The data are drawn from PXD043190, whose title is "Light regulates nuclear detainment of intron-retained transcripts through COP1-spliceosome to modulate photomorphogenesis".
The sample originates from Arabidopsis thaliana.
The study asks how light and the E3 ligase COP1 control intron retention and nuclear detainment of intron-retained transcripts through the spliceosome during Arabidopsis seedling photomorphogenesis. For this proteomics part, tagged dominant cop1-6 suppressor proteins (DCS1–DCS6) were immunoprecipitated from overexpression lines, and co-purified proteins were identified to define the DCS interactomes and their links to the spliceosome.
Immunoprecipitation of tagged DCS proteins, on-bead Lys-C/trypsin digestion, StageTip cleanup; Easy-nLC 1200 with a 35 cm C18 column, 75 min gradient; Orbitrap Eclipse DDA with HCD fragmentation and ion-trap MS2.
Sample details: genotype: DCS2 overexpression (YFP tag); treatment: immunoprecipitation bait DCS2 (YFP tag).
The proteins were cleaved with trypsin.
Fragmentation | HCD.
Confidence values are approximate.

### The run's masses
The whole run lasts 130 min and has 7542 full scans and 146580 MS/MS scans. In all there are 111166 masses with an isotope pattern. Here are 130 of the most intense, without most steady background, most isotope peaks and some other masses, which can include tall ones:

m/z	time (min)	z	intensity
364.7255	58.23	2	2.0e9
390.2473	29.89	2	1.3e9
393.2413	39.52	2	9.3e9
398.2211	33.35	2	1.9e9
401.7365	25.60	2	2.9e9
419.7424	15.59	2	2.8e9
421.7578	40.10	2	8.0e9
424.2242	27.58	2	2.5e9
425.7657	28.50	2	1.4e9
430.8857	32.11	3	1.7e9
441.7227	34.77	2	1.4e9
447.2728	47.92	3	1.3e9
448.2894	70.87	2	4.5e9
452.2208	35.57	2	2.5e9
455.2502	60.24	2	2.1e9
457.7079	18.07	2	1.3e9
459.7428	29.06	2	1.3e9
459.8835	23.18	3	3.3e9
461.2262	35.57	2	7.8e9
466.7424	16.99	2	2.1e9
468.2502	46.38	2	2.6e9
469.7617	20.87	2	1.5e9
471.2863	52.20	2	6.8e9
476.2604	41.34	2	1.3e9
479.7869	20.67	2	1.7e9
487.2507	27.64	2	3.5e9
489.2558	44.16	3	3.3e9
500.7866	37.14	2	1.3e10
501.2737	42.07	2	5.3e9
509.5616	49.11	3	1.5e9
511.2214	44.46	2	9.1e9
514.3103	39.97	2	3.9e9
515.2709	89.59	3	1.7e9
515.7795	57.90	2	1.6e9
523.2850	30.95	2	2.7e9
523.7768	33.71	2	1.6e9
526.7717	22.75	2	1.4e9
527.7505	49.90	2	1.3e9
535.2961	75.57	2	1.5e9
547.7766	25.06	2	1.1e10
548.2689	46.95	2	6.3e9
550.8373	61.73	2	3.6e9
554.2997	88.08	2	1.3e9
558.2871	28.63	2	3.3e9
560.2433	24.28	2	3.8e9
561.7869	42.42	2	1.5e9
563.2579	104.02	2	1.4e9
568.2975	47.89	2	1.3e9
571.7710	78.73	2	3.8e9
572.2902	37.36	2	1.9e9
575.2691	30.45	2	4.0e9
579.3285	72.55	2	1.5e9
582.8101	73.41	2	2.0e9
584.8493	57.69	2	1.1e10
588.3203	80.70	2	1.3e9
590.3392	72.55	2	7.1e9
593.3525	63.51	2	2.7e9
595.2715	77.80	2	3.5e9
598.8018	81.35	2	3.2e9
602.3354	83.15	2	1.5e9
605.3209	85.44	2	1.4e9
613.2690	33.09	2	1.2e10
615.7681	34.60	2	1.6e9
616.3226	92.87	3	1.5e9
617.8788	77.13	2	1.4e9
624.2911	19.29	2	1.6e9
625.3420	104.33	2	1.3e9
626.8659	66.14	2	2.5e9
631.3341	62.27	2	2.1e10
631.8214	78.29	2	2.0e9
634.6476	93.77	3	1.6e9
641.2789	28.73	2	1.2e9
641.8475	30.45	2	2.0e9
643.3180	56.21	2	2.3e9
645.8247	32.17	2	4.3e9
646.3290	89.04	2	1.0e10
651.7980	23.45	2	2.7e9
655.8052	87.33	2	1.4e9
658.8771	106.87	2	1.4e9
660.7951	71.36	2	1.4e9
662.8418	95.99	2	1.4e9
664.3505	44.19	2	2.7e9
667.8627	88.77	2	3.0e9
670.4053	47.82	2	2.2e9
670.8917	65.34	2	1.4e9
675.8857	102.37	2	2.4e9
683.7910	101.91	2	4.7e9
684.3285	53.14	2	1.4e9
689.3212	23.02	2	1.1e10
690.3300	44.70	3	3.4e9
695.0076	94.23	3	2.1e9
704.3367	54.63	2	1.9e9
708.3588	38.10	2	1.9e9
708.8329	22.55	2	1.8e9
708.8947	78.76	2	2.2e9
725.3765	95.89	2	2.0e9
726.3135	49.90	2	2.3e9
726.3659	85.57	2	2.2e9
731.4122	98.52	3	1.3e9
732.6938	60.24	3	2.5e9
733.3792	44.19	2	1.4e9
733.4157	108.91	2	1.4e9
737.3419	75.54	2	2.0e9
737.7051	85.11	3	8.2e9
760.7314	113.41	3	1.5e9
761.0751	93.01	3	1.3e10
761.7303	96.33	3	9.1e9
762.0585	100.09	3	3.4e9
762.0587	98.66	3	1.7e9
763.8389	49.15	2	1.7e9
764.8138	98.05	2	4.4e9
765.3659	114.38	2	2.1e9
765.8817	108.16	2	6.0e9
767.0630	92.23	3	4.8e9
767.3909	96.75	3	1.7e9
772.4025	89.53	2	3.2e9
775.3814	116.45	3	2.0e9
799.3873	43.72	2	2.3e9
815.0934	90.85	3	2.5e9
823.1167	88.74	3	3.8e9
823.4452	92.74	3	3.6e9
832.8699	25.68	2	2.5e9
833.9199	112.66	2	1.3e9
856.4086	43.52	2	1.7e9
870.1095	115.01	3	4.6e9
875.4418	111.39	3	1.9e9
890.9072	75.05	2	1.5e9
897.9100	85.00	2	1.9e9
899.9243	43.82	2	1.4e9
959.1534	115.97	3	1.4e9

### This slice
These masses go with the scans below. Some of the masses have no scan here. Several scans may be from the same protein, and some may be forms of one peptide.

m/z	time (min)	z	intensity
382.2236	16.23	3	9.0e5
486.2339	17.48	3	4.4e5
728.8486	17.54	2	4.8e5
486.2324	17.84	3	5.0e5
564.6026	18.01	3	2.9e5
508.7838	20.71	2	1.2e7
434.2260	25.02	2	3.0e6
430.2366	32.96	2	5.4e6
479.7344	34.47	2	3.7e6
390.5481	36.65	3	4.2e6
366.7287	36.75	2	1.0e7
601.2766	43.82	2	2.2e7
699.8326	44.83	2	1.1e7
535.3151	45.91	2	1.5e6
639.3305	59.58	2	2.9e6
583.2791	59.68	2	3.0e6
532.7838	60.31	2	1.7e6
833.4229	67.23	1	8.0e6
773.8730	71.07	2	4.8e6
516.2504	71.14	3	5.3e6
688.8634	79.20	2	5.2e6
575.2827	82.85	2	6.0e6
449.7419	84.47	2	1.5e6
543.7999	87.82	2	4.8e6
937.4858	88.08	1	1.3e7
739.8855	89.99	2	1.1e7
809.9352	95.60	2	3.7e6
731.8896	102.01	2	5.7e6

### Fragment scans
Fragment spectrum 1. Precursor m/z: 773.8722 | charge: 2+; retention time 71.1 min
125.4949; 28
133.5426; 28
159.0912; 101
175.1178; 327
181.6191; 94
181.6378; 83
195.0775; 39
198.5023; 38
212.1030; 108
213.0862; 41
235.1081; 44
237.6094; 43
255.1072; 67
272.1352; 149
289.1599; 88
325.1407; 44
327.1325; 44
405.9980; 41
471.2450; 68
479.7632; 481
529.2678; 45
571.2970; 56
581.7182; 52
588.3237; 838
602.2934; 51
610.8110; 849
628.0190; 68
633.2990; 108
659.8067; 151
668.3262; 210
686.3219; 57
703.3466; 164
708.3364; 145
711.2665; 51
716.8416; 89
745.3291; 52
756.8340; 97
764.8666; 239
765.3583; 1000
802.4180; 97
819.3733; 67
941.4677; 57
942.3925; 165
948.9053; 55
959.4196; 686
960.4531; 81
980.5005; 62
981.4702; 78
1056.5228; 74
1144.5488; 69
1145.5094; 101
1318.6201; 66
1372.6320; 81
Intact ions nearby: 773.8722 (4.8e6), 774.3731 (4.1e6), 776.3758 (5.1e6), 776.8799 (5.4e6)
Best hit: NPDFDRVDWINR (0.99)
Peak assignments: y1 175.1178 | y2 289.1599 | y4 588.3237 | y5 703.3466 | y6 802.4180 | y7++ 479.7632 | y9++ 610.8110 | y10++ 668.3262 | y11++ 716.8416 | b2 212.1030 | b3 327.1325 | b6 745.3291 | b8 959.4196 | b9 1145.5094 | b11 1372.6320 | y2-NH3 272.1352 | y4-NH3 571.2970 | y5-NH3 686.3219 | y7-NH3++ 471.2450 | y8-NH3 1056.5228 | y9-NH3++ 602.2934 | y10-NH3 1318.6201 | y10-NH3++ 659.8067 | y11-NH3++ 708.3364 | b2-NH3 195.0775 | b8-NH3 942.3925 | parent-H2O++ 764.8666 | parent-NH3++ 765.3583 | internal PD 213.0862 | W immonium 159.0912

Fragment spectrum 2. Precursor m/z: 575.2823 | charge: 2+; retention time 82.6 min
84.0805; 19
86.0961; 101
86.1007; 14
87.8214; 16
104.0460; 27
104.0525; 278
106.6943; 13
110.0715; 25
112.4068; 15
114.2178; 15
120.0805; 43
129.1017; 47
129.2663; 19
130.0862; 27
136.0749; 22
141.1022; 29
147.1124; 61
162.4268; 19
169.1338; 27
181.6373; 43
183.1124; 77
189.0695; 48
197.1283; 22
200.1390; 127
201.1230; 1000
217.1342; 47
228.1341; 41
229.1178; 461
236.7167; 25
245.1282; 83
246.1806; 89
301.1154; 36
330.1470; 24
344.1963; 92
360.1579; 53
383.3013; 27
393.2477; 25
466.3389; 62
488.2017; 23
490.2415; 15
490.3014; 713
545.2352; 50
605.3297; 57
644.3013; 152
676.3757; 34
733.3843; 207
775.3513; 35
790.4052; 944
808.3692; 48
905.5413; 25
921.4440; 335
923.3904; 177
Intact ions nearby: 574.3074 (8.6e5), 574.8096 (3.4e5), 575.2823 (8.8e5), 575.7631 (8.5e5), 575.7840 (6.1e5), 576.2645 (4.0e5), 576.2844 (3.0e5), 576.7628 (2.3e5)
Best hit: DLMGGADPFVK (0.99)
Peak assignments: y1 147.1124 | y2 246.1806 | y3 393.2477 | y4 490.3014 | y5 605.3297 | y7 733.3843 | y8 790.4052 | y9 921.4440 | b2 229.1178 | b3 360.1579 | b6 545.2352 | y1-H2O 129.1017 | y1-NH3 130.0862 | a2 201.1230 | internal MG 189.0695 | internal PF-CO 217.1342 | internal PF 245.1282 | internal GGAD 301.1154 | internal PFV 344.1963 | K-NH3 immonium 84.0805 | L/I immonium 86.0961 | M immonium 104.0525 | F immonium 120.0805

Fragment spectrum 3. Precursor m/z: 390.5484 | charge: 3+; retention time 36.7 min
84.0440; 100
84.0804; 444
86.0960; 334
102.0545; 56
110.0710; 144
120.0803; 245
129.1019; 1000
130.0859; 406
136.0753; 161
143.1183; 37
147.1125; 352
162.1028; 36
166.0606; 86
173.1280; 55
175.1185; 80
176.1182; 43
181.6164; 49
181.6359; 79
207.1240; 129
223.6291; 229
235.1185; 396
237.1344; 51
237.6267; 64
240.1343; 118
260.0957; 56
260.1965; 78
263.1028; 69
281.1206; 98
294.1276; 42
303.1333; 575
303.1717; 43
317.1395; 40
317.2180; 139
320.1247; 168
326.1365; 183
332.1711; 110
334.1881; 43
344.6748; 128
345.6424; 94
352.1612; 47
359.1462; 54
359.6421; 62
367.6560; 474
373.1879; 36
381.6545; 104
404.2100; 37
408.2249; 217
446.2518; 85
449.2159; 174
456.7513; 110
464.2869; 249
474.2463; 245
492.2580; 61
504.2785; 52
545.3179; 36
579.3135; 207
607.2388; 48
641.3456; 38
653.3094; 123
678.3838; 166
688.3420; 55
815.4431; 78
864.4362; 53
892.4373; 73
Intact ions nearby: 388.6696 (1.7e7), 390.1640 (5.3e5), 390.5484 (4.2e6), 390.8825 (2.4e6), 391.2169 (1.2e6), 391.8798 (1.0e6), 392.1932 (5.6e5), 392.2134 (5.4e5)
Best hit: EKPHVDFGLK (0.99)
Peak assignments: y1 147.1125 | y2 260.1965 | y3 317.2180 | y4 464.2869 | y5 579.3135 | y6 678.3838 | y7 815.4431 | y7++ 408.2249 | y8++ 456.7513 | b4 492.2580 | y1-H2O 129.1019 | y1-NH3 130.0859 | b2-H2O 240.1343 | b4-H2O 474.2463 | b4-H2O++ 237.6267 | b6-H2O 688.3420 | b6-H2O++ 344.6748 | b8-H2O 892.4373 | a1 102.0545 | internal DFG 320.1247 | internal PHV 334.1881 | internal HVD 352.1612 | internal PHVD 449.2159 | internal PHVDFG 653.3094 | E-H2O immonium 84.0440 | K-NH3 immonium 84.0804 | L/I immonium 86.0960 | H immonium 110.0710 | F immonium 120.0803

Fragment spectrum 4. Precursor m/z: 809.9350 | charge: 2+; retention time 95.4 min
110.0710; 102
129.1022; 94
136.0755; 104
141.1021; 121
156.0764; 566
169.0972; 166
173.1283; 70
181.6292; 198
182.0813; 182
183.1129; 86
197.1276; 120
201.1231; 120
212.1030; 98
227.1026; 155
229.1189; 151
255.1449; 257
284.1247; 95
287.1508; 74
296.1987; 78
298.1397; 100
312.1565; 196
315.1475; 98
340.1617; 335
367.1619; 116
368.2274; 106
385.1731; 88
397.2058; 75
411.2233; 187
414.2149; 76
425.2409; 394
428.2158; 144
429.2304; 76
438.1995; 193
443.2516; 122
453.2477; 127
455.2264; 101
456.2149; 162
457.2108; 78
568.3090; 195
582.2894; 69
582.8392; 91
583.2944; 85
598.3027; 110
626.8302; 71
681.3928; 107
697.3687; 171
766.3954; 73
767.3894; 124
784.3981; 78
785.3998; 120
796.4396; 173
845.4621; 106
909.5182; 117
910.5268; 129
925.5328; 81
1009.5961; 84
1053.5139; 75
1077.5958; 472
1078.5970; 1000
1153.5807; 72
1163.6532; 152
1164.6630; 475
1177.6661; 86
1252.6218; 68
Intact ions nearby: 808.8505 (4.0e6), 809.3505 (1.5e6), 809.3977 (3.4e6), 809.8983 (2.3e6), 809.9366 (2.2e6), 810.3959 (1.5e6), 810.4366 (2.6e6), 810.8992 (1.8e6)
Best hit: APEGTPAAGGMLVVIVH (0.75)
Peak assignments: y1 156.0764 | y2 255.1449 | y3 368.2274 | y12 1163.6532 | b2 169.0972 | b3 298.1397 | b5 456.2149 | b12 1053.5139 | b5-H2O 438.1995 | a2 141.1021 | a5 428.2158 | internal PEG 284.1247 | internal PEGT 385.1731 | H immonium 110.0710

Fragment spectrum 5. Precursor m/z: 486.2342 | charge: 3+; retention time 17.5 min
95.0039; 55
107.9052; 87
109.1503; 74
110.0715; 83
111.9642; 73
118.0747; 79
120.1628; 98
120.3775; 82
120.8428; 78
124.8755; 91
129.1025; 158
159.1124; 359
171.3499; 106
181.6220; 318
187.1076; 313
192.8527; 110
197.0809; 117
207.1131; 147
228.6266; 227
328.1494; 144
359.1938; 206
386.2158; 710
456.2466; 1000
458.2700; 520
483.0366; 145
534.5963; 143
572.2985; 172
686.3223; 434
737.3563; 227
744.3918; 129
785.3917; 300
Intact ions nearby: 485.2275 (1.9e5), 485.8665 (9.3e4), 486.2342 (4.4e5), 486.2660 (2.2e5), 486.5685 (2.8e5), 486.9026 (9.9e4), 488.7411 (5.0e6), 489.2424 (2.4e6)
Best hit: KTLDGGEDGQPPDK (0.90)
Peak assignments: y3 359.1938 | y4 456.2466 | y4++ 228.6266 | b6 572.2985 | y1-H2O 129.1025

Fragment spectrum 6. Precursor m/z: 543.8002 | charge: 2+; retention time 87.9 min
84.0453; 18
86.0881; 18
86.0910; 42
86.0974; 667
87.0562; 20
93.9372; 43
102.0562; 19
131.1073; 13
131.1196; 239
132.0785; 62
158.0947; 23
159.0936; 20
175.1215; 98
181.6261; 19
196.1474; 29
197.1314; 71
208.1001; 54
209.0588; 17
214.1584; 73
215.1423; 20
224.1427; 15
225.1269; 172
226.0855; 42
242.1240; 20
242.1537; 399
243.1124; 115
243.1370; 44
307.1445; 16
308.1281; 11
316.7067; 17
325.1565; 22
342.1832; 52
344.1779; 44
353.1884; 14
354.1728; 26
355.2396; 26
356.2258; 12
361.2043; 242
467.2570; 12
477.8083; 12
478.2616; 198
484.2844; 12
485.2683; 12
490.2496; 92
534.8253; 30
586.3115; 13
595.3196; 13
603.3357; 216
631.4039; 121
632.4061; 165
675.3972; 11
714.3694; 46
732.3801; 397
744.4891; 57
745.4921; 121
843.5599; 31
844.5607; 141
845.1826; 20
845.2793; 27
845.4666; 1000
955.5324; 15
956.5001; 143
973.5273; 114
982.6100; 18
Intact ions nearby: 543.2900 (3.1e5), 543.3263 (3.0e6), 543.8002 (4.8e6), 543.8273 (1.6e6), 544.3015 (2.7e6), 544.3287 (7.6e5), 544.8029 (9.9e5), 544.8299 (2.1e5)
Best hit: IQIELEWR (0.99)
Peak assignments: y1 175.1215 | y2 361.2043 | y3 490.2496 | y4 603.3357 | y5 732.3801 | y6 845.4666 | y7 973.5273 | b2 242.1537 | b3 355.2396 | b4 484.2844 | y1-NH3 158.0947 | y2-NH3 344.1779 | y4-NH3 586.3115 | y5-H2O 714.3694 | y7-NH3 956.5001 | y7-H2O++ 478.2616 | b2-H2O 224.1427 | b2-NH3 225.1269 | b4-NH3 467.2570 | a2 214.1584 | internal IE-CO 215.1423 | internal IE 243.1370 | internal IEL 356.2258 | internal IELE 485.2683 | E-H2O immonium 84.0453 | L/I immonium 86.0974 | E immonium 102.0562 | W immonium 159.0936

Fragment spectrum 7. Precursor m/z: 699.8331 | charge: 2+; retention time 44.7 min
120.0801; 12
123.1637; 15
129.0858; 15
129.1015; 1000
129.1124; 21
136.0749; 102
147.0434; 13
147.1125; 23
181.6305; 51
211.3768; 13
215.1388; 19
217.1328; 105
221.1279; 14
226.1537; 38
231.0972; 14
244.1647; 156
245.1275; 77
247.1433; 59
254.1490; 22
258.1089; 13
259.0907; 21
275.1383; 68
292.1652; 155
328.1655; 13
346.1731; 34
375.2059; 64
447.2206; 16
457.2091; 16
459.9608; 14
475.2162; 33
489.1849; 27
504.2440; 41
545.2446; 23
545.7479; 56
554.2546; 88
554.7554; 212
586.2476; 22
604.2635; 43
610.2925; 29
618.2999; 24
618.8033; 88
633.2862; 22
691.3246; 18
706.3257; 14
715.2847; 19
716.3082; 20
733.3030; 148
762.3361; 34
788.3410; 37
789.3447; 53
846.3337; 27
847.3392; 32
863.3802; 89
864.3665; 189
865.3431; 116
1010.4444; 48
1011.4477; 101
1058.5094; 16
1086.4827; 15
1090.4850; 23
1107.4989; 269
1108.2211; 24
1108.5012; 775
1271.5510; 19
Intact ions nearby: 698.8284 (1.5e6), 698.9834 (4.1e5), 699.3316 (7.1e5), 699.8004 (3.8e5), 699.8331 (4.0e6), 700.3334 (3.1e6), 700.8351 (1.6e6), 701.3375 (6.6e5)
Best hit: YKPFTEEEMPK (0.99)
Peak assignments: y1 147.1125 | y2 244.1647 | y3 375.2059 | y4 504.2440 | y5 633.2862 | y6 762.3361 | y7 863.3802 | y8 1010.4444 | y9 1107.4989 | y9++ 554.2546 | y10++ 618.2999 | b2 292.1652 | y1-H2O 129.1015 | y2-H2O 226.1537 | y9-NH3 1090.4850 | y9-H2O++ 545.2446 | b2-NH3 275.1383 | parent-NH3++ 691.3246 | internal PFT-H2O 328.1655 | internal PFT 346.1731 | internal PFTE 475.2162 | internal TEEE 489.1849 | internal PFTEE 604.2635 | internal PFTEEE 733.3030 | F immonium 120.0801 | Y immonium 136.0749

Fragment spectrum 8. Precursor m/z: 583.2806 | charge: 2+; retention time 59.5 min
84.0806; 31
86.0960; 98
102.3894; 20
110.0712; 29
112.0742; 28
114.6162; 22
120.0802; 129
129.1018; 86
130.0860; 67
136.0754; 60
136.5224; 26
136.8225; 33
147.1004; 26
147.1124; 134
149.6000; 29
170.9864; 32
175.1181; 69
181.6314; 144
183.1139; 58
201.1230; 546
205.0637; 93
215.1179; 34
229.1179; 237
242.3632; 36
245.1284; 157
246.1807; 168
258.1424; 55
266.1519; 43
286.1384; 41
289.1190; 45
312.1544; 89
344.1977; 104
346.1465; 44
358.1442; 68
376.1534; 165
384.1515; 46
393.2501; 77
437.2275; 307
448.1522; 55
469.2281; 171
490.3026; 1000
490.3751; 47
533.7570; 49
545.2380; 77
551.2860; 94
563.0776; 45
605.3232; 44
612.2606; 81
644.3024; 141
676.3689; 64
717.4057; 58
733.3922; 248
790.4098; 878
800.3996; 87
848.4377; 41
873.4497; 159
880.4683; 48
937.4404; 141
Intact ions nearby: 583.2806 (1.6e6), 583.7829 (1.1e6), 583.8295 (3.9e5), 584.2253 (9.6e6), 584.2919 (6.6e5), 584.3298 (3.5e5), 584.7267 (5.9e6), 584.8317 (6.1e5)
Compared with scan 2, this peptide measures about 16.00 Da heavier. Shared peaks include that scan's b2, y1, y2, y3, y4, y5, y7 and y8. Moved by the same mass: scan 2's b3 to 376.1534, y9 to 937.4404.
Best hit: DLM[Oxidation]GGADPFVK (0.99)
Peak assignments: y1 147.1124 | y2 246.1807 | y3 393.2501 | y4 490.3026 | y5 605.3232 | y6 676.3689 | y7 733.3922 | y8 790.4098 | y9 937.4404 | y9++ 469.2281 | b2 229.1179 | b3 376.1534 | y1-H2O 129.1018 | y1-NH3 130.0860 | y9-CH4SO 873.4497 | y9-CH4SO++ 437.2275 | b3-CH4SO 312.1544 | b3-H2O 358.1442 | b7-CH4SO 612.2606 | a2 201.1230 | parent-CH4SO++ 551.2860 | internal M[Oxidation]G 205.0637 | internal PF 245.1284 | internal PFV 344.1977 | K-NH3 immonium 84.0806 | L/I immonium 86.0960 | F immonium 120.0802

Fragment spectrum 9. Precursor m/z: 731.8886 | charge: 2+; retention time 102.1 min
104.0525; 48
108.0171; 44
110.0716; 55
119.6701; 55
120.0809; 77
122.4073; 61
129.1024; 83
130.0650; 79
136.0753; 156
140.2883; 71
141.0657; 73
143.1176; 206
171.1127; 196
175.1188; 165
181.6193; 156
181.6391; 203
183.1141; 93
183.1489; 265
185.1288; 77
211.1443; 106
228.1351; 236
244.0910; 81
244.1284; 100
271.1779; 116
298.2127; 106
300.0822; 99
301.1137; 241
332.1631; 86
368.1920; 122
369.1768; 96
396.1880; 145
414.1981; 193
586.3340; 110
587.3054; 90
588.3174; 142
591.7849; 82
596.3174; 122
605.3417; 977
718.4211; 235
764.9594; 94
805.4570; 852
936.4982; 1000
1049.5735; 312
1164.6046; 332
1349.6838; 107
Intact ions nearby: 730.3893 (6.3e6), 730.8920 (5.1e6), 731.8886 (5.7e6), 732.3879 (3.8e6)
Best hit: LGGADLMSIPGLYR (0.99)
Peak assignments: y1 175.1188 | y5 605.3417 | y6 718.4211 | y7 805.4570 | y8 936.4982 | y9 1049.5735 | y10 1164.6046 | y13 1349.6838 | b2 171.1127 | b3 228.1351 | b5 414.1981 | y5-NH3 588.3174 | b5-H2O 396.1880 | a2 143.1176 | internal IP-CO 183.1489 | internal IP 211.1443 | internal GAD 244.0910 | internal GGAD 301.1137 | internal LMS 332.1631 | M immonium 104.0525 | Y immonium 136.0753

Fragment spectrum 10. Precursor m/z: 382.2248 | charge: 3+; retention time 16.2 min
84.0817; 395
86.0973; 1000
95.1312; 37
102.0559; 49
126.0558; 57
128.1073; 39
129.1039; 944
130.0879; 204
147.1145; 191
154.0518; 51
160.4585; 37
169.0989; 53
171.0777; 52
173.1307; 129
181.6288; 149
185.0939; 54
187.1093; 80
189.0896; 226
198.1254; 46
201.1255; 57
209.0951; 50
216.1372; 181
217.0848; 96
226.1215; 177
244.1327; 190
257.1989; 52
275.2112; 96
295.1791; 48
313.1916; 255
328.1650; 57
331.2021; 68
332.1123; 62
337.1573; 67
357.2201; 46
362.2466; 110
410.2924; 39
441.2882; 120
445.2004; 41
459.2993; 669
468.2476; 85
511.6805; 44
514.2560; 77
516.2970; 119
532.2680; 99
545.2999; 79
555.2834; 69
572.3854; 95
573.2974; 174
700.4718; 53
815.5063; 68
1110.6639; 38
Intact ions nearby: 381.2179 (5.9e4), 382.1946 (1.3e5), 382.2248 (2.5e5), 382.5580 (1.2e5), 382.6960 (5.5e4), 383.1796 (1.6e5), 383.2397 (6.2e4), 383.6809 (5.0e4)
Best hit: LSEDKIPSKK (0.99)
Peak assignments: y1 147.1145 | y2 275.2112 | y3 362.2466 | y3++ 181.6288 | y4 459.2993 | y5 572.3854 | y6 700.4718 | y7 815.5063 | y9++ 516.2970 | b2 201.1255 | b4 445.2004 | b5 573.2974 | y1-H2O 129.1039 | y1-NH3 130.0879 | y2-H2O 257.1989 | y4-H2O 441.2882 | b5-H2O 555.2834 | a2 173.1307 | a5 545.2999 | internal PS 185.0939 | internal SE-CO 189.0896 | internal SK-H2O 198.1254 | internal SK 216.1372 | internal SE 217.0848 | internal DK 244.1327 | internal PSK-H2O 295.1791 | internal PSK 313.1916 | internal SED 332.1123 | internal DKI 357.2201 | K-NH3 immonium 84.0817 | L/I immonium 86.0973 | E immonium 102.0559

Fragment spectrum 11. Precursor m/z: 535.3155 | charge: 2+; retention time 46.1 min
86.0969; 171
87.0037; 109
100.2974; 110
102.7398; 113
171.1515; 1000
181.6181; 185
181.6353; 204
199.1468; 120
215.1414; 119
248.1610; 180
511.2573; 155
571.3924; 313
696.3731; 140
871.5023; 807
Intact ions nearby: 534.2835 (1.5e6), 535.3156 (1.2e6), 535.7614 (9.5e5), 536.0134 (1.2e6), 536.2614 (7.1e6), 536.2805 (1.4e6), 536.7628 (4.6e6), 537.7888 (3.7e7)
Best hit: VVDANPLITK (0.90)
Peak assignments: y2 248.1610 | y5 571.3924 | y8 871.5023 | b2 199.1468 | a2 171.1515 | L/I immonium 86.0969

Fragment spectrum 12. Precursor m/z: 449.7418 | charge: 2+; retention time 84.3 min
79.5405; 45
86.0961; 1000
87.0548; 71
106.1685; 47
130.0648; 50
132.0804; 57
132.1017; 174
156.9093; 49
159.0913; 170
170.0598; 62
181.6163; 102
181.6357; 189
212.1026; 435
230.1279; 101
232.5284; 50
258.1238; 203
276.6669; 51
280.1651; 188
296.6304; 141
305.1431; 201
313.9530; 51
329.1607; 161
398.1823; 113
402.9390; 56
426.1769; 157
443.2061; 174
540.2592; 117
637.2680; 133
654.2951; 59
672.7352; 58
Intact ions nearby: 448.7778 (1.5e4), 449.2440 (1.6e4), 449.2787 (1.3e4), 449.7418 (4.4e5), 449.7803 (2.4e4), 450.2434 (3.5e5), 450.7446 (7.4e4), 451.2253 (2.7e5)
Best hit: WAANPNIL (0.99)
Peak assignments: y1 132.1017 | b2 258.1238 | b3 329.1607 | b4 443.2061 | b5 540.2592 | b6 654.2951 | b4-NH3 426.1769 | b6-NH3 637.2680 | a2 230.1279 | internal NP 212.1026 | L/I immonium 86.0961 | N immonium 87.0548 | W immonium 159.0913

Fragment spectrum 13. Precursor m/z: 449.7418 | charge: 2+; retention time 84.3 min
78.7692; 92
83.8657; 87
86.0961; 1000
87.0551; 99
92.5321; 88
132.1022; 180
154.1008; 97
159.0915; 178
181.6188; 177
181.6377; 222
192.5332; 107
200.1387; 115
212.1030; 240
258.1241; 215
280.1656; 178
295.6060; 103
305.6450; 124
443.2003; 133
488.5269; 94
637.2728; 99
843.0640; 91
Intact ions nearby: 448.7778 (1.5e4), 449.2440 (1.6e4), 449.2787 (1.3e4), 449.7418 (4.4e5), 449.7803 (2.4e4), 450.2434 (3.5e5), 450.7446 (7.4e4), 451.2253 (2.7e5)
Same precursor as scan 12 and at about the same time. Shared peaks include that scan's b2, b4 and y1.
Best hit: WAANPNIL (0.60)
Peak assignments: y1 132.1022 | b2 258.1241 | b4 443.2003 | b6-NH3 637.2728 | internal NP 212.1030 | L/I immonium 86.0961 | N immonium 87.0551 | W immonium 159.0915

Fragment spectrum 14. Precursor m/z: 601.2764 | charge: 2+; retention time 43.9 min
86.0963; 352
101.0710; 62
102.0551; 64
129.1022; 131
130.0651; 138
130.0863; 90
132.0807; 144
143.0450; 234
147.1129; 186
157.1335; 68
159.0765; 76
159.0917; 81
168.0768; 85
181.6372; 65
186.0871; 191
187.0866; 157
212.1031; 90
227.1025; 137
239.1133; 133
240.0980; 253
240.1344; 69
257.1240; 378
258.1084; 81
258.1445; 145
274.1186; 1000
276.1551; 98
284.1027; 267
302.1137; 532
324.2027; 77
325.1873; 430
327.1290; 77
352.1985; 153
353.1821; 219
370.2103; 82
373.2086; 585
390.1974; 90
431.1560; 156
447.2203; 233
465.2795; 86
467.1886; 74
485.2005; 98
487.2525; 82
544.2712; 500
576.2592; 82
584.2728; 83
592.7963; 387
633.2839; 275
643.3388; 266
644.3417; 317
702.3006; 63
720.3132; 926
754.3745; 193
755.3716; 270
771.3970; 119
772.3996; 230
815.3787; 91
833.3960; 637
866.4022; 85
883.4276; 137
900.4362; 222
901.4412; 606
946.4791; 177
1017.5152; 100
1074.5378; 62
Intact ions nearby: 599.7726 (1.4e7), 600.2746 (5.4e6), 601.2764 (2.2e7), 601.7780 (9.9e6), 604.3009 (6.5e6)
Best hit: DWEQVGNPEK (0.99)
Peak assignments: y1 147.1129 | y2 276.1551 | y3 373.2086 | y4 487.2525 | y5 544.2712 | y6 643.3388 | y7 771.3970 | y8 900.4362 | b2 302.1137 | b3 431.1560 | y1-H2O 129.1022 | y1-NH3 130.0863 | y2-H2O 258.1445 | y7-NH3 754.3745 | b2-H2O 284.1027 | a2 274.1186 | Q immonium 101.0710 | E immonium 102.0551 | W immonium 159.0917

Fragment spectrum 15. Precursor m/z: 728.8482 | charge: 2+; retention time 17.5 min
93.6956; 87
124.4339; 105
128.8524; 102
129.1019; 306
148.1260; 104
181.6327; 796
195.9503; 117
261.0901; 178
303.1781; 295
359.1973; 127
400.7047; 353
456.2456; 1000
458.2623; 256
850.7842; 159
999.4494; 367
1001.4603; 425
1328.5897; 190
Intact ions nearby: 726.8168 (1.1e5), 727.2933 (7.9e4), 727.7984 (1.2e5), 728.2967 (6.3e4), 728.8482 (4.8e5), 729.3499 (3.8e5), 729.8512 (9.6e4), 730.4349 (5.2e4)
Best hit: KTLDGGEDGQPPDK (0.90)
Peak assignments: y3 359.1973 | y4 456.2456 | y10 999.4494 | y13 1328.5897 | b4 458.2623 | b10 1001.4603 | y1-H2O 129.1019

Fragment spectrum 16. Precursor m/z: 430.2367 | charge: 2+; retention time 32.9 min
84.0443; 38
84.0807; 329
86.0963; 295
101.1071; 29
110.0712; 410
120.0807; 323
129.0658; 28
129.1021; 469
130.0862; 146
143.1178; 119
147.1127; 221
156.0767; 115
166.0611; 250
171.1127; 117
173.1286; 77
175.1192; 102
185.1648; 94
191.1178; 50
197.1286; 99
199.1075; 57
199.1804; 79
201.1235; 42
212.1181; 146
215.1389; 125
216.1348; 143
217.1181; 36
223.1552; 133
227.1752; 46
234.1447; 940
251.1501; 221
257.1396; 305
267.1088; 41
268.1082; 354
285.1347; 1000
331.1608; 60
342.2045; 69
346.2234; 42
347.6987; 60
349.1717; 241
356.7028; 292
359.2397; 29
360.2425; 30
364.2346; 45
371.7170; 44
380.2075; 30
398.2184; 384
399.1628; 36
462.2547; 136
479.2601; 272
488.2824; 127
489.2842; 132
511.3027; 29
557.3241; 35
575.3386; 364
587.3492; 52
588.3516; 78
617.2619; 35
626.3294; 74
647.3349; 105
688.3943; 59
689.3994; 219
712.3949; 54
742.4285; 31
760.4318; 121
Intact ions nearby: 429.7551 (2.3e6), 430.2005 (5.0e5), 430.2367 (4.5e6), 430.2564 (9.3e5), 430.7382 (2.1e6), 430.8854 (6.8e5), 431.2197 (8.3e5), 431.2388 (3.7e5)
Best hit: FHLIDSK (0.99)
Peak assignments: y1 147.1127 | y2 234.1447 | y3 349.1717 | y4 462.2547 | y5 575.3386 | y6 712.3949 | y6++ 356.7028 | b2 285.1347 | b3 398.2184 | b4 511.3027 | b5 626.3294 | y1-H2O 129.1021 | y1-NH3 130.0862 | y2-H2O 216.1348 | y2-NH3 217.1181 | y3-H2O 331.1608 | y5-H2O 557.3241 | y6-H2O++ 347.6987 | b3-H2O 380.2075 | a2 257.1396 | internal LI-CO 199.1804 | internal HL-CO 223.1552 | internal LI 227.1752 | internal HL 251.1501 | internal LID 342.2045 | internal HLI 364.2346 | internal HLID 479.2601 | K-NH3 immonium 84.0807 | L/I immonium 86.0963 | K immonium 101.1071 | H immonium 110.0712 | F immonium 120.0807

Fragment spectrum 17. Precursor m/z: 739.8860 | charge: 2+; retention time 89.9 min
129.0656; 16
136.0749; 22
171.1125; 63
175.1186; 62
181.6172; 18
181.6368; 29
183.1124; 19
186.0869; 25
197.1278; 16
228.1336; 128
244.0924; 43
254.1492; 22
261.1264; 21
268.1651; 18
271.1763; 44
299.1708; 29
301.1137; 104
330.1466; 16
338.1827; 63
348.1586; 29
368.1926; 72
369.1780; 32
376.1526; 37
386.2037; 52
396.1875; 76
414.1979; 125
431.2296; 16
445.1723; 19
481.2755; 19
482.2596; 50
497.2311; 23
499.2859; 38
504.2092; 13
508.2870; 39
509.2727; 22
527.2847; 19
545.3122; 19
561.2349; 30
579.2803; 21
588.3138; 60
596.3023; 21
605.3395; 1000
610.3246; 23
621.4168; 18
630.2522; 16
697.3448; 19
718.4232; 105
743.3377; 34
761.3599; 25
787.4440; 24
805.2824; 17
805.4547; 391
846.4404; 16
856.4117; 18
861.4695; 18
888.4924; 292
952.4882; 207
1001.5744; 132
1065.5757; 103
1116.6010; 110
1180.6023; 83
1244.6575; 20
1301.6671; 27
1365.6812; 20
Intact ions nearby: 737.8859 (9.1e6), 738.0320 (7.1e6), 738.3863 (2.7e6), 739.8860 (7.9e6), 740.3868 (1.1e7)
Against scan 9, the neutral mass is about 15.99 Da heavier. Recurring here: scan 9's b2, b3, b5, y1, y5, y6 and y7. Moved by the same mass: scan 9's y8 to 952.4882, y9 to 1065.5757, y10 to 1180.6023, y13 to 1365.6812.
Best hit: LGGADLM[Oxidation]SIPGLYR (0.99)
Peak assignments: y1 175.1186 | y2 338.1827 | y4 508.2870 | y5 605.3395 | y6 718.4232 | y7 805.4547 | y8 952.4882 | y9 1065.5757 | y10 1180.6023 | y13 1365.6812 | b2 171.1125 | b3 228.1336 | b4 299.1708 | b5 414.1979 | b6 527.2847 | y5-NH3 588.3138 | y7-H2O 787.4440 | y8-CH4SO 888.4924 | y9-CH4SO 1001.5744 | y10-CH4SO 1116.6010 | y12-CH4SO 1244.6575 | b5-H2O 396.1875 | b6-H2O 509.2727 | b8-H2O 743.3377 | a4 271.1763 | a5 386.2037 | a6 499.2859 | internal GA 129.0656 | internal GGA 186.0869 | internal GAD 244.0924 | internal LM[Oxidation] 261.1264 | internal IPG 268.1651 | internal GGAD 301.1137 | internal LM[Oxidation]S-H2O 330.1466 | internal LM[Oxidation]S 348.1586 | internal DLM[Oxidation] 376.1526 | internal PGLY 431.2296 | Y immonium 136.0749

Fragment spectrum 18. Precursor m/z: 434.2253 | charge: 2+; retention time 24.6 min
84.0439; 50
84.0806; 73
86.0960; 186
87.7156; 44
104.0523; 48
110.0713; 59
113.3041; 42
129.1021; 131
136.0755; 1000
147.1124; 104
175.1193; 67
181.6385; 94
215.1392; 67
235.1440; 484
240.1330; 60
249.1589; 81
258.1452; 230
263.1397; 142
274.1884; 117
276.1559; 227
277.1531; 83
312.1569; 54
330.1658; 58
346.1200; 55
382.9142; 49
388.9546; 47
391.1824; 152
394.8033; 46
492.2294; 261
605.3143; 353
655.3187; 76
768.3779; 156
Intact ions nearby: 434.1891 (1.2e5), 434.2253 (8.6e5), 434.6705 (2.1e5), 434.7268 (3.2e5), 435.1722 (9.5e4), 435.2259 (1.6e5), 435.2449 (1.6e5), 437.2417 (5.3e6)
Best hit: VYLTDEK (0.99)
Peak assignments: y1 147.1124 | y2 276.1559 | y3 391.1824 | y4 492.2294 | y5 605.3143 | y6 768.3779 | b2 263.1397 | y1-H2O 129.1021 | y2-H2O 258.1452 | a2 235.1440 | internal LT 215.1392 | internal YL-CO 249.1589 | internal YL 277.1531 | internal LTD-H2O 312.1569 | internal LTD 330.1658 | E-H2O immonium 84.0439 | K-NH3 immonium 84.0806 | L/I immonium 86.0960 | Y immonium 136.0755

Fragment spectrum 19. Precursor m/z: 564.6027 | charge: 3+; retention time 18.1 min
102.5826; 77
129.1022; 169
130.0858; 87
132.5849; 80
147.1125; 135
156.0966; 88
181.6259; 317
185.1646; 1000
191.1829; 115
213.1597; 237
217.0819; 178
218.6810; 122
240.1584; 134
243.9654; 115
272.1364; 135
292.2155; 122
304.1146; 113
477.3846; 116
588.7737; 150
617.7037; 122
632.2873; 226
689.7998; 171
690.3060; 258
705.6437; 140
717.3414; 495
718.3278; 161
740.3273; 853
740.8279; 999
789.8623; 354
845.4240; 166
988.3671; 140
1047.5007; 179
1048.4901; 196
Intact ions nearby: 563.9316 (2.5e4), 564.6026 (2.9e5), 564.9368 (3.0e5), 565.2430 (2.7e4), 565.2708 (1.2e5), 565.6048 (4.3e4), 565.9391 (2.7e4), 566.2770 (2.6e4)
Best hit: IVTDSESDKPENTEK (0.99)
Peak assignments: y1 147.1125 | y6 717.3414 | y9 1047.5007 | y10++ 588.7737 | y11++ 632.2873 | y12++ 689.7998 | y13++ 740.3273 | y14++ 789.8623 | b2 213.1597 | y1-H2O 129.1022 | y1-NH3 130.0858 | a2 185.1646 | internal TD 217.0819 | internal TDS 304.1146 | y12++ 13C 690.3060 | y13++ 13C 740.8279

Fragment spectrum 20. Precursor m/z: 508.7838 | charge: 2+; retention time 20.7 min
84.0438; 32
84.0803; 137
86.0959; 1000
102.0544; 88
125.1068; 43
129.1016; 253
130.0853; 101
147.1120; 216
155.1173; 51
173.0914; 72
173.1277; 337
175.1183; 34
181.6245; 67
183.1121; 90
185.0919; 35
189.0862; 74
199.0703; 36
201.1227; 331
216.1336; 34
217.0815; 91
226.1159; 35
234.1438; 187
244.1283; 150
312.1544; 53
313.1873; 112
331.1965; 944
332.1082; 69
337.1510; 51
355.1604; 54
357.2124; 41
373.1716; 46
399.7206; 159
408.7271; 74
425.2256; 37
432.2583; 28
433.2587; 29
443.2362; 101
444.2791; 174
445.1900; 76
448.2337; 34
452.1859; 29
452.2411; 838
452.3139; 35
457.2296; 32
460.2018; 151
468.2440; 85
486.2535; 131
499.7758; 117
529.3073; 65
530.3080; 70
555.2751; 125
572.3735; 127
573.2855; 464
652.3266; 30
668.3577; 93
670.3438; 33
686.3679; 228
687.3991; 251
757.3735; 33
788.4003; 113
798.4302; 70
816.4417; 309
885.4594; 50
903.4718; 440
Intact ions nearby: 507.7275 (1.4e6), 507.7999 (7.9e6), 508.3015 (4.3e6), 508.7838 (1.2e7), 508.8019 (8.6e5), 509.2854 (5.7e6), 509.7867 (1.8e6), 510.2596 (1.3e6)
Compared with scan 10, the neutral mass is about 128.10 Da lighter. Recurring here: scan 10's b2, b4, b5 and y1. Shifted by that mass: scan 10's y3 to 234.1438 (y2 here), y4 to 331.1965 (y3 here), y5 to 444.2791 (y4 here), y6 to 572.3735 (y5 here), y7 to 687.3991 (y6 here).
Best hit: LSEDKIPSK (0.99)
Peak assignments: y1 147.1120 | y2 234.1438 | y3 331.1965 | y4 444.2791 | y5 572.3735 | y6 687.3991 | y7 816.4417 | y7++ 408.7271 | y8 903.4718 | y8++ 452.2411 | b2 201.1227 | b4 445.1900 | b5 573.2855 | b6 686.3679 | y1-H2O 129.1016 | y1-NH3 130.0853 | y2-H2O 216.1336 | y3-H2O 313.1873 | y7-H2O 798.4302 | y7-H2O++ 399.7206 | y8-H2O 885.4594 | y8-H2O++ 443.2362 | b2-H2O 183.1121 | b3-H2O 312.1544 | b5-H2O 555.2751 | b6-H2O 668.3577 | a2 173.1277 | parent-H2O++ 499.7758 | internal PS 185.0919 | internal SE-CO 189.0862 | internal SE-H2O 199.0703 | internal SE 217.0815 | internal DK 244.1283 | internal SED 332.1082 | internal EDK-H2O 355.1604 | internal DKI 357.2124 | internal EDK 373.1716 | internal SEDK 460.2018 | internal EDKI 486.2535 | E-H2O immonium 84.0438 | K-NH3 immonium 84.0803 | L/I immonium 86.0959 | E immonium 102.0544

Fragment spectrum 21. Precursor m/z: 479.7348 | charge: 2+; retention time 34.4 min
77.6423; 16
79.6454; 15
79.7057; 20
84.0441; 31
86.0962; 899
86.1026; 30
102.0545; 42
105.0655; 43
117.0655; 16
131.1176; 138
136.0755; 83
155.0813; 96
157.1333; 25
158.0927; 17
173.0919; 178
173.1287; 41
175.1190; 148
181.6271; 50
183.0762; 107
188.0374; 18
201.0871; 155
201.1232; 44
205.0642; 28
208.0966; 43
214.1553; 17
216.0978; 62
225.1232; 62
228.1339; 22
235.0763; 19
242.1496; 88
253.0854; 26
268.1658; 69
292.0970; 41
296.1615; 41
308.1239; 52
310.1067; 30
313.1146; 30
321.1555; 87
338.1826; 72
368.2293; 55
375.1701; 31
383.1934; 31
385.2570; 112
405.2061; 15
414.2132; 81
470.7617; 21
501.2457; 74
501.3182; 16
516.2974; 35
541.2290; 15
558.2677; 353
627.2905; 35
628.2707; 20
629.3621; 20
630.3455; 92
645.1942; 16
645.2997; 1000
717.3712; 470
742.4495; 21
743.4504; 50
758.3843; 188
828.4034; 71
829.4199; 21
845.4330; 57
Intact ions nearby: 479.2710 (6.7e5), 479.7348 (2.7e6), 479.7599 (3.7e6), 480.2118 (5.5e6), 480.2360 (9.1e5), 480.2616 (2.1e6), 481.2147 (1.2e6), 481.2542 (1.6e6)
Best hit: EAISGYYR (0.99)
Peak assignments: y1 175.1190 | y2 338.1826 | y3 501.2457 | y4 558.2677 | y5 645.2997 | y6 758.3843 | y7 829.4199 | b2 201.0871 | y1-NH3 158.0927 | y2-NH3 321.1555 | y5-H2O 627.2905 | y5-NH3 628.2707 | b2-H2O 183.0762 | b3-H2O 296.1615 | b4-H2O 383.1934 | a1 102.0545 | a2 173.0919 | internal IS-CO 173.1287 | internal IS 201.1232 | internal SGY 308.1239 | E-H2O immonium 84.0441 | L/I immonium 86.0962 | Y immonium 136.0755
Likely co-fragmented peptide: LQSNMPLR, charge 2, m/z 479.76; its peaks: b2 242.1496 | y3 385.2570 | y4 516.2974 | y6 717.3712 | y7 845.4330

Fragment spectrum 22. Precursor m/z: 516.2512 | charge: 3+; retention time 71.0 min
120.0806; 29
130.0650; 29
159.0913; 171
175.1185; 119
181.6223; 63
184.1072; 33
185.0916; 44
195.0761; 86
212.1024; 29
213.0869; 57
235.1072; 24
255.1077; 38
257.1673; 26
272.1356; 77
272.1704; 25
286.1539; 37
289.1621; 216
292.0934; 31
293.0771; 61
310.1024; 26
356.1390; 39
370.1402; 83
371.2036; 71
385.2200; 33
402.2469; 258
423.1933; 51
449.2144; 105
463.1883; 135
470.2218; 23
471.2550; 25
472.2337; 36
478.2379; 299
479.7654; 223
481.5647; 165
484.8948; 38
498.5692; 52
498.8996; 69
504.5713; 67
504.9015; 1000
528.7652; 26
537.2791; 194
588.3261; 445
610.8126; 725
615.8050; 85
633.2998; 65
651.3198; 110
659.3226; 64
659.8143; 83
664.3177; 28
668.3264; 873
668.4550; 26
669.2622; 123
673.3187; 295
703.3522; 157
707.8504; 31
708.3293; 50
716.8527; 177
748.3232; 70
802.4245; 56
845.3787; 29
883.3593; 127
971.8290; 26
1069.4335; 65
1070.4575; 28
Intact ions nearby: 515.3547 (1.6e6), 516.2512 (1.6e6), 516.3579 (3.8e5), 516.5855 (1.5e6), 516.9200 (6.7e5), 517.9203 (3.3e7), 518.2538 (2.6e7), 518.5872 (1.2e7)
Same neutral mass as scan 1, at another charge and at about the same time. The peaks in common include scan 1's y2, y4, y5, y6, y7++, y9++, y10++ and y11++.
Best hit: NPDFDRVDWINR (0.99)
Peak assignments: y1 175.1185 | y2 289.1621 | y3 402.2469 | y4 588.3261 | y5 703.3522 | y6 802.4245 | y7++ 479.7654 | y8++ 537.2791 | y9++ 610.8126 | y10++ 668.3264 | y11++ 716.8527 | y11+++ 478.2379 | b2 212.1024 | y2-NH3 272.1356 | y3-NH3 385.2200 | y4-NH3++ 286.1539 | y7-NH3++ 471.2550 | y8-NH3++ 528.7652 | y10-H2O++ 659.3226 | y10-NH3++ 659.8143 | y11-H2O++ 707.8504 | b2-NH3 195.0761 | b3-NH3 310.1024 | a2 184.1072 | internal PD-CO 185.0916 | internal PD 213.0869 | internal DRV 371.2036 | F immonium 120.0806 | W immonium 159.0913

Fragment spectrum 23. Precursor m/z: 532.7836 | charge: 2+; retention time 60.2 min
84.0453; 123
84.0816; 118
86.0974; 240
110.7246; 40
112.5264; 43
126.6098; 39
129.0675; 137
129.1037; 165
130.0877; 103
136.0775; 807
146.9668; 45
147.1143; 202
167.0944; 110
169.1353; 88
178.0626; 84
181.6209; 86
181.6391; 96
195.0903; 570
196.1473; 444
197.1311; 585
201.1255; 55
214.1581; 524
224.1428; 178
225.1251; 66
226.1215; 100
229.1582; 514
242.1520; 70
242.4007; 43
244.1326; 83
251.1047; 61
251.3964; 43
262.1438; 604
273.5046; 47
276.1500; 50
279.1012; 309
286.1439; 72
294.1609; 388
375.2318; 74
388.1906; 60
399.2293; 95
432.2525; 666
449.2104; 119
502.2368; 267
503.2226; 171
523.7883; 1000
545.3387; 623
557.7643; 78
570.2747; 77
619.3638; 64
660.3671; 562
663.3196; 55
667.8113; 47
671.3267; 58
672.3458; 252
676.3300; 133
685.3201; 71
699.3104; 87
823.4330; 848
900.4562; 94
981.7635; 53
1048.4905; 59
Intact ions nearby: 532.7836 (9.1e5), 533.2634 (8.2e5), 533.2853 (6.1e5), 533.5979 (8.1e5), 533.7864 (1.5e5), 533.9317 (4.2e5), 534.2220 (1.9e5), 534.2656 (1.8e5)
Best hit: QIYDIGIDK (0.99)
Peak assignments: y1 147.1143 | y2 262.1438 | y3 375.2318 | y4 432.2525 | y5 545.3387 | y6 660.3671 | y7 823.4330 | b2 242.1520 | y1-H2O 129.1037 | y1-NH3 130.0877 | y2-H2O 244.1326 | b2-H2O 224.1428 | b2-NH3 225.1251 | b3-NH3 388.1906 | b4-H2O 502.2368 | b4-NH3 503.2226 | b6-H2O 672.3458 | b8-H2O 900.4562 | a2 214.1581 | parent-H2O++ 523.7883 | internal YD-CO 251.1047 | internal YD 279.1012 | internal DIG 286.1439 | internal DIGI 399.2293 | internal YDIG 449.2104 | Q-NH3 immonium 84.0453 | K-NH3 immonium 84.0816 | L/I immonium 86.0974 | Y immonium 136.0775

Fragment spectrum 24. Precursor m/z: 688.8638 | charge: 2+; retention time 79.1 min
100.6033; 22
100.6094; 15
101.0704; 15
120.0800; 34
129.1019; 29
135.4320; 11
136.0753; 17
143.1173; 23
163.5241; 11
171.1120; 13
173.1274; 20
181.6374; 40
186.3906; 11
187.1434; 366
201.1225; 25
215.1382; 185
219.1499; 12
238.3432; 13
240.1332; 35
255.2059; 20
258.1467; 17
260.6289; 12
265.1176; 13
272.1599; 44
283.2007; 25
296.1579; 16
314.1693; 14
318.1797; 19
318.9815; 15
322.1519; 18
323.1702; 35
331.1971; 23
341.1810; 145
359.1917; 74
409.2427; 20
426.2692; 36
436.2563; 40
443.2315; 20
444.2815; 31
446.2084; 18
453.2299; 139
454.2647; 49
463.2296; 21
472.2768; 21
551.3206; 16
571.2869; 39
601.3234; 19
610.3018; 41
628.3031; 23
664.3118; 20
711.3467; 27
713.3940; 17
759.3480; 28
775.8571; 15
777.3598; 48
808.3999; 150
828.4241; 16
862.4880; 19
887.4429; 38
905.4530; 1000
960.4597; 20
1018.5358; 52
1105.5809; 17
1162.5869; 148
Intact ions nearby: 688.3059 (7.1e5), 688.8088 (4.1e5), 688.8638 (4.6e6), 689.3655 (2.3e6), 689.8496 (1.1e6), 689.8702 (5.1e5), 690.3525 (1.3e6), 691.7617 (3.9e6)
Best hit: TLGSLPPTFQGMK (0.99)
Peak assignments: y4 463.2296 | y5 610.3018 | y6 711.3467 | y7 808.3999 | y8 905.4530 | y8++ 453.2299 | y9 1018.5358 | y11 1162.5869 | b2 215.1382 | b3 272.1599 | b4 359.1917 | b5 472.2768 | y1-H2O 129.1019 | y4-NH3 446.2084 | y8-H2O 887.4429 | b4-H2O 341.1810 | b5-H2O 454.2647 | b6-H2O 551.3206 | a2 187.1434 | a4 331.1971 | a5 444.2815 | internal LG-CO 143.1173 | internal LG 171.1120 | internal SL-CO 173.1274 | internal SL 201.1225 | internal LGS-H2O 240.1332 | internal LGS 258.1467 | internal PPT 296.1579 | internal LPPT 409.2427 | internal PPTFQ 571.2869 | internal PPTFQG 628.3031 | Q immonium 101.0704 | F immonium 120.0800

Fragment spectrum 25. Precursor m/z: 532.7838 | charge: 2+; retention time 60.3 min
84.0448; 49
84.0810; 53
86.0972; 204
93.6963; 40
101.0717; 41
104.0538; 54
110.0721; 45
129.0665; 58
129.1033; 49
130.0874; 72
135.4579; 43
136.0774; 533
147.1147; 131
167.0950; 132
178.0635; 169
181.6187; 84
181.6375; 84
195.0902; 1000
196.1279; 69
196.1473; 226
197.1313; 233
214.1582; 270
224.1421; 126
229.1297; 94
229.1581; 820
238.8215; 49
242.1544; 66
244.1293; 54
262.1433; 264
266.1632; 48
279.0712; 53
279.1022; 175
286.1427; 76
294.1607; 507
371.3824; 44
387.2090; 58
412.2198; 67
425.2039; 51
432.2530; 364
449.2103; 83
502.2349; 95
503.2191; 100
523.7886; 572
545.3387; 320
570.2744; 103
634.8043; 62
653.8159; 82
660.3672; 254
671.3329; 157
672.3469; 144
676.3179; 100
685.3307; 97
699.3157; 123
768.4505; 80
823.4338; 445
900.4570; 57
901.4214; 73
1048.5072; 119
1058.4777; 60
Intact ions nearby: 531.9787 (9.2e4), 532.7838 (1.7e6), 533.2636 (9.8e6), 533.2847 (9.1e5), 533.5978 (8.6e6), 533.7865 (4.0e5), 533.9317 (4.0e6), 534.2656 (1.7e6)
Same precursor as scan 23 and at about the same time. Recurring here: that scan's b2, y1, y2, y4, y5, y6 and y7.
Best hit: QIYDIGIDK (0.99)
Peak assignments: y1 147.1147 | y2 262.1433 | y4 432.2530 | y5 545.3387 | y6 660.3672 | y7 823.4338 | y7++ 412.2198 | b2 242.1544 | y1-H2O 129.1033 | y1-NH3 130.0874 | b2-H2O 224.1421 | b3-H2O 387.2090 | b4-H2O 502.2349 | b4-NH3 503.2191 | b6-H2O 672.3469 | b8-H2O 900.4570 | a1 101.0717 | a2 214.1582 | parent-H2O++ 523.7886 | internal YD 279.1022 | internal DIG 286.1427 | internal YDIG 449.2103 | Q-NH3 immonium 84.0448 | K-NH3 immonium 84.0810 | L/I immonium 86.0972 | Y immonium 136.0774

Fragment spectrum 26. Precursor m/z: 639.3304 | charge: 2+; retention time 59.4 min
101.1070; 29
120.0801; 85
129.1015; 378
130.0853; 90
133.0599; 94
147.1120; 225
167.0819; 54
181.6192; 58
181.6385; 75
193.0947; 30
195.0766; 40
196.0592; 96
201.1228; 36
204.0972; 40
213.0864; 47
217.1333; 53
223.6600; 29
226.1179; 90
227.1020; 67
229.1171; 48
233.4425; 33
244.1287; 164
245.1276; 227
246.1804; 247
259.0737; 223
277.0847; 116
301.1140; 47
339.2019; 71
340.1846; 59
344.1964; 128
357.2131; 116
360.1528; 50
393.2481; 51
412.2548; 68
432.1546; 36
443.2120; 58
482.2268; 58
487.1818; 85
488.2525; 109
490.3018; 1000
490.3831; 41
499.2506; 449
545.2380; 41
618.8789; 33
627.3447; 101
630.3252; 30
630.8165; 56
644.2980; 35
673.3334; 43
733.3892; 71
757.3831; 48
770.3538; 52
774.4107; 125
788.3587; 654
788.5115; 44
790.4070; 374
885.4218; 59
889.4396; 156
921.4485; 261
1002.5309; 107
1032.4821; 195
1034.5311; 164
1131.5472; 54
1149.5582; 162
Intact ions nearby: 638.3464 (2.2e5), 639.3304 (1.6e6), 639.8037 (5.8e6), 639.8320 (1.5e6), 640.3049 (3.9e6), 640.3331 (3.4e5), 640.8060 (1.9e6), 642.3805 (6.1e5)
Relative to scan 2, the neutral mass is about 128.10 Da heavier. Shared peaks include scan 2's y1, y2, y3, y4, y7, y8 and y9. Shifted by that mass: that scan's b2 to 357.2131 (b3 here), b3 to 488.2525 (b4 here), b6 to 673.3334 (b7 here).
Best hit: KDLMGGADPFVK (0.99)
Peak assignments: y1 147.1120 | y2 246.1804 | y3 393.2481 | y4 490.3018 | y7 733.3892 | y8 790.4070 | y9 921.4485 | y10 1034.5311 | y11 1149.5582 | b2 244.1287 | b3 357.2131 | b4 488.2525 | b7 673.3334 | b8 788.3587 | b9++ 443.2120 | b10 1032.4821 | b11 1131.5472 | y1-H2O 129.1015 | y1-NH3 130.0853 | b2-H2O 226.1179 | b2-NH3 227.1020 | b3-H2O 339.2019 | b3-NH3 340.1846 | b8-H2O 770.3538 | a1 101.1070 | parent-H2O++ 630.3252 | parent-NH3++ 630.8165 | internal DL-CO 201.1228 | internal DP 213.0864 | internal PF-CO 217.1333 | internal DL 229.1171 | internal PF 245.1276 | internal GGAD 301.1140 | internal PFV 344.1964 | internal DPF 360.1528 | F immonium 120.0801
Likely co-fragmented peptide: EM[Oxidation]IDFKPPTAN, charge 2, m/z 639.80; its peaks: y1 133.0599 | y2 204.0972 | b2 277.0847 | y5 499.2506 | y6 627.3447 | y7 774.4107 | y8 889.4396

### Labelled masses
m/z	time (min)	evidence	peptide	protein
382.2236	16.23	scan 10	LSEDKIPSKK	SYT1
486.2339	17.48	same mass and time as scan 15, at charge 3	KTLDGGEDGQPPDK	SYT1
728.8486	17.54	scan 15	KTLDGGEDGQPPDK	SYT1
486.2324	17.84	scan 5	KTLDGGEDGQPPDK	SYT1
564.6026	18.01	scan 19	IVTDSESDKPENTEK	hypothetical protein (A0A7G2EHR6)
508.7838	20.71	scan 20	LSEDKIPSK	SYT1
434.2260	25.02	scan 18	VYLTDEK	SYT1
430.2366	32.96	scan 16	FHLIDSK	SYT1
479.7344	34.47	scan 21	EAISGYYR	hypothetical protein (A0A7G2EHR6)
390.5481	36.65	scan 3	EKPHVDFGLK	SYT1 (or a close relative)
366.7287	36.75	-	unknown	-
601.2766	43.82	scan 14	DWEQVGNPEK	SYT1
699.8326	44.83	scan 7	YKPFTEEEMPK	SYT1
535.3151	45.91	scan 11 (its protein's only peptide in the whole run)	VVDANPLITK	SKIP28 (rests on one peptide)
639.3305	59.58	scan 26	KDLMGGADPFVK	SYT1
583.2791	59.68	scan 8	DLM[Oxidation]GGADPFVK	SYT1
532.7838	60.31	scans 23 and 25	QIYDIGIDK	hypothetical protein (A0A7G2EHR6)
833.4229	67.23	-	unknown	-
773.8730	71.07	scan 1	NPDFDRVDWINR	SYT1
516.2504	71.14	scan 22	NPDFDRVDWINR	SYT1
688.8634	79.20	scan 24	TLGSLPPTFQGMK	SYT1
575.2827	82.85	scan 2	DLMGGADPFVK	SYT1
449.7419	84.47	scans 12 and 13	WAANPNIL	SYT1
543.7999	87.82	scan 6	IQIELEWR	SYT1
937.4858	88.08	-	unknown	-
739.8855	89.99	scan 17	LGGADLM[Oxidation]SIPGLYR	SYT1
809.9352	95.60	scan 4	APEGTPAAGGMLVVIVH (uncertain)	SYT1, if the peptide is right
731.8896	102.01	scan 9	LGGADLMSIPGLYR	SYT1

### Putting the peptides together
- Scans 1, 2, 3, 5, 6, 7, 8, 9, 10, 12, 14, 15, 16, 17, 18, 20, 22, 24 and 26: 15 peptides of Synaptotagmin-1 (SYT1, Q9SKR2). These scans cover residues 65-76, 119-138, 148-155, 201-224, 275-286, 289-298, 332-341, 366-379, 390-400, 521-527 and 531-538 of its 541 residues. 1 of the peptides could also come from a close relative. Scans 4 and 13 may belong here too.
- Scans 19, 21, 23 and 25: 3 peptides of hypothetical protein (AT9943_LOCUS10765, A0A7G2EHR6). These scans cover residues 338-352, 633-641 and 844-851 of its 867 residues.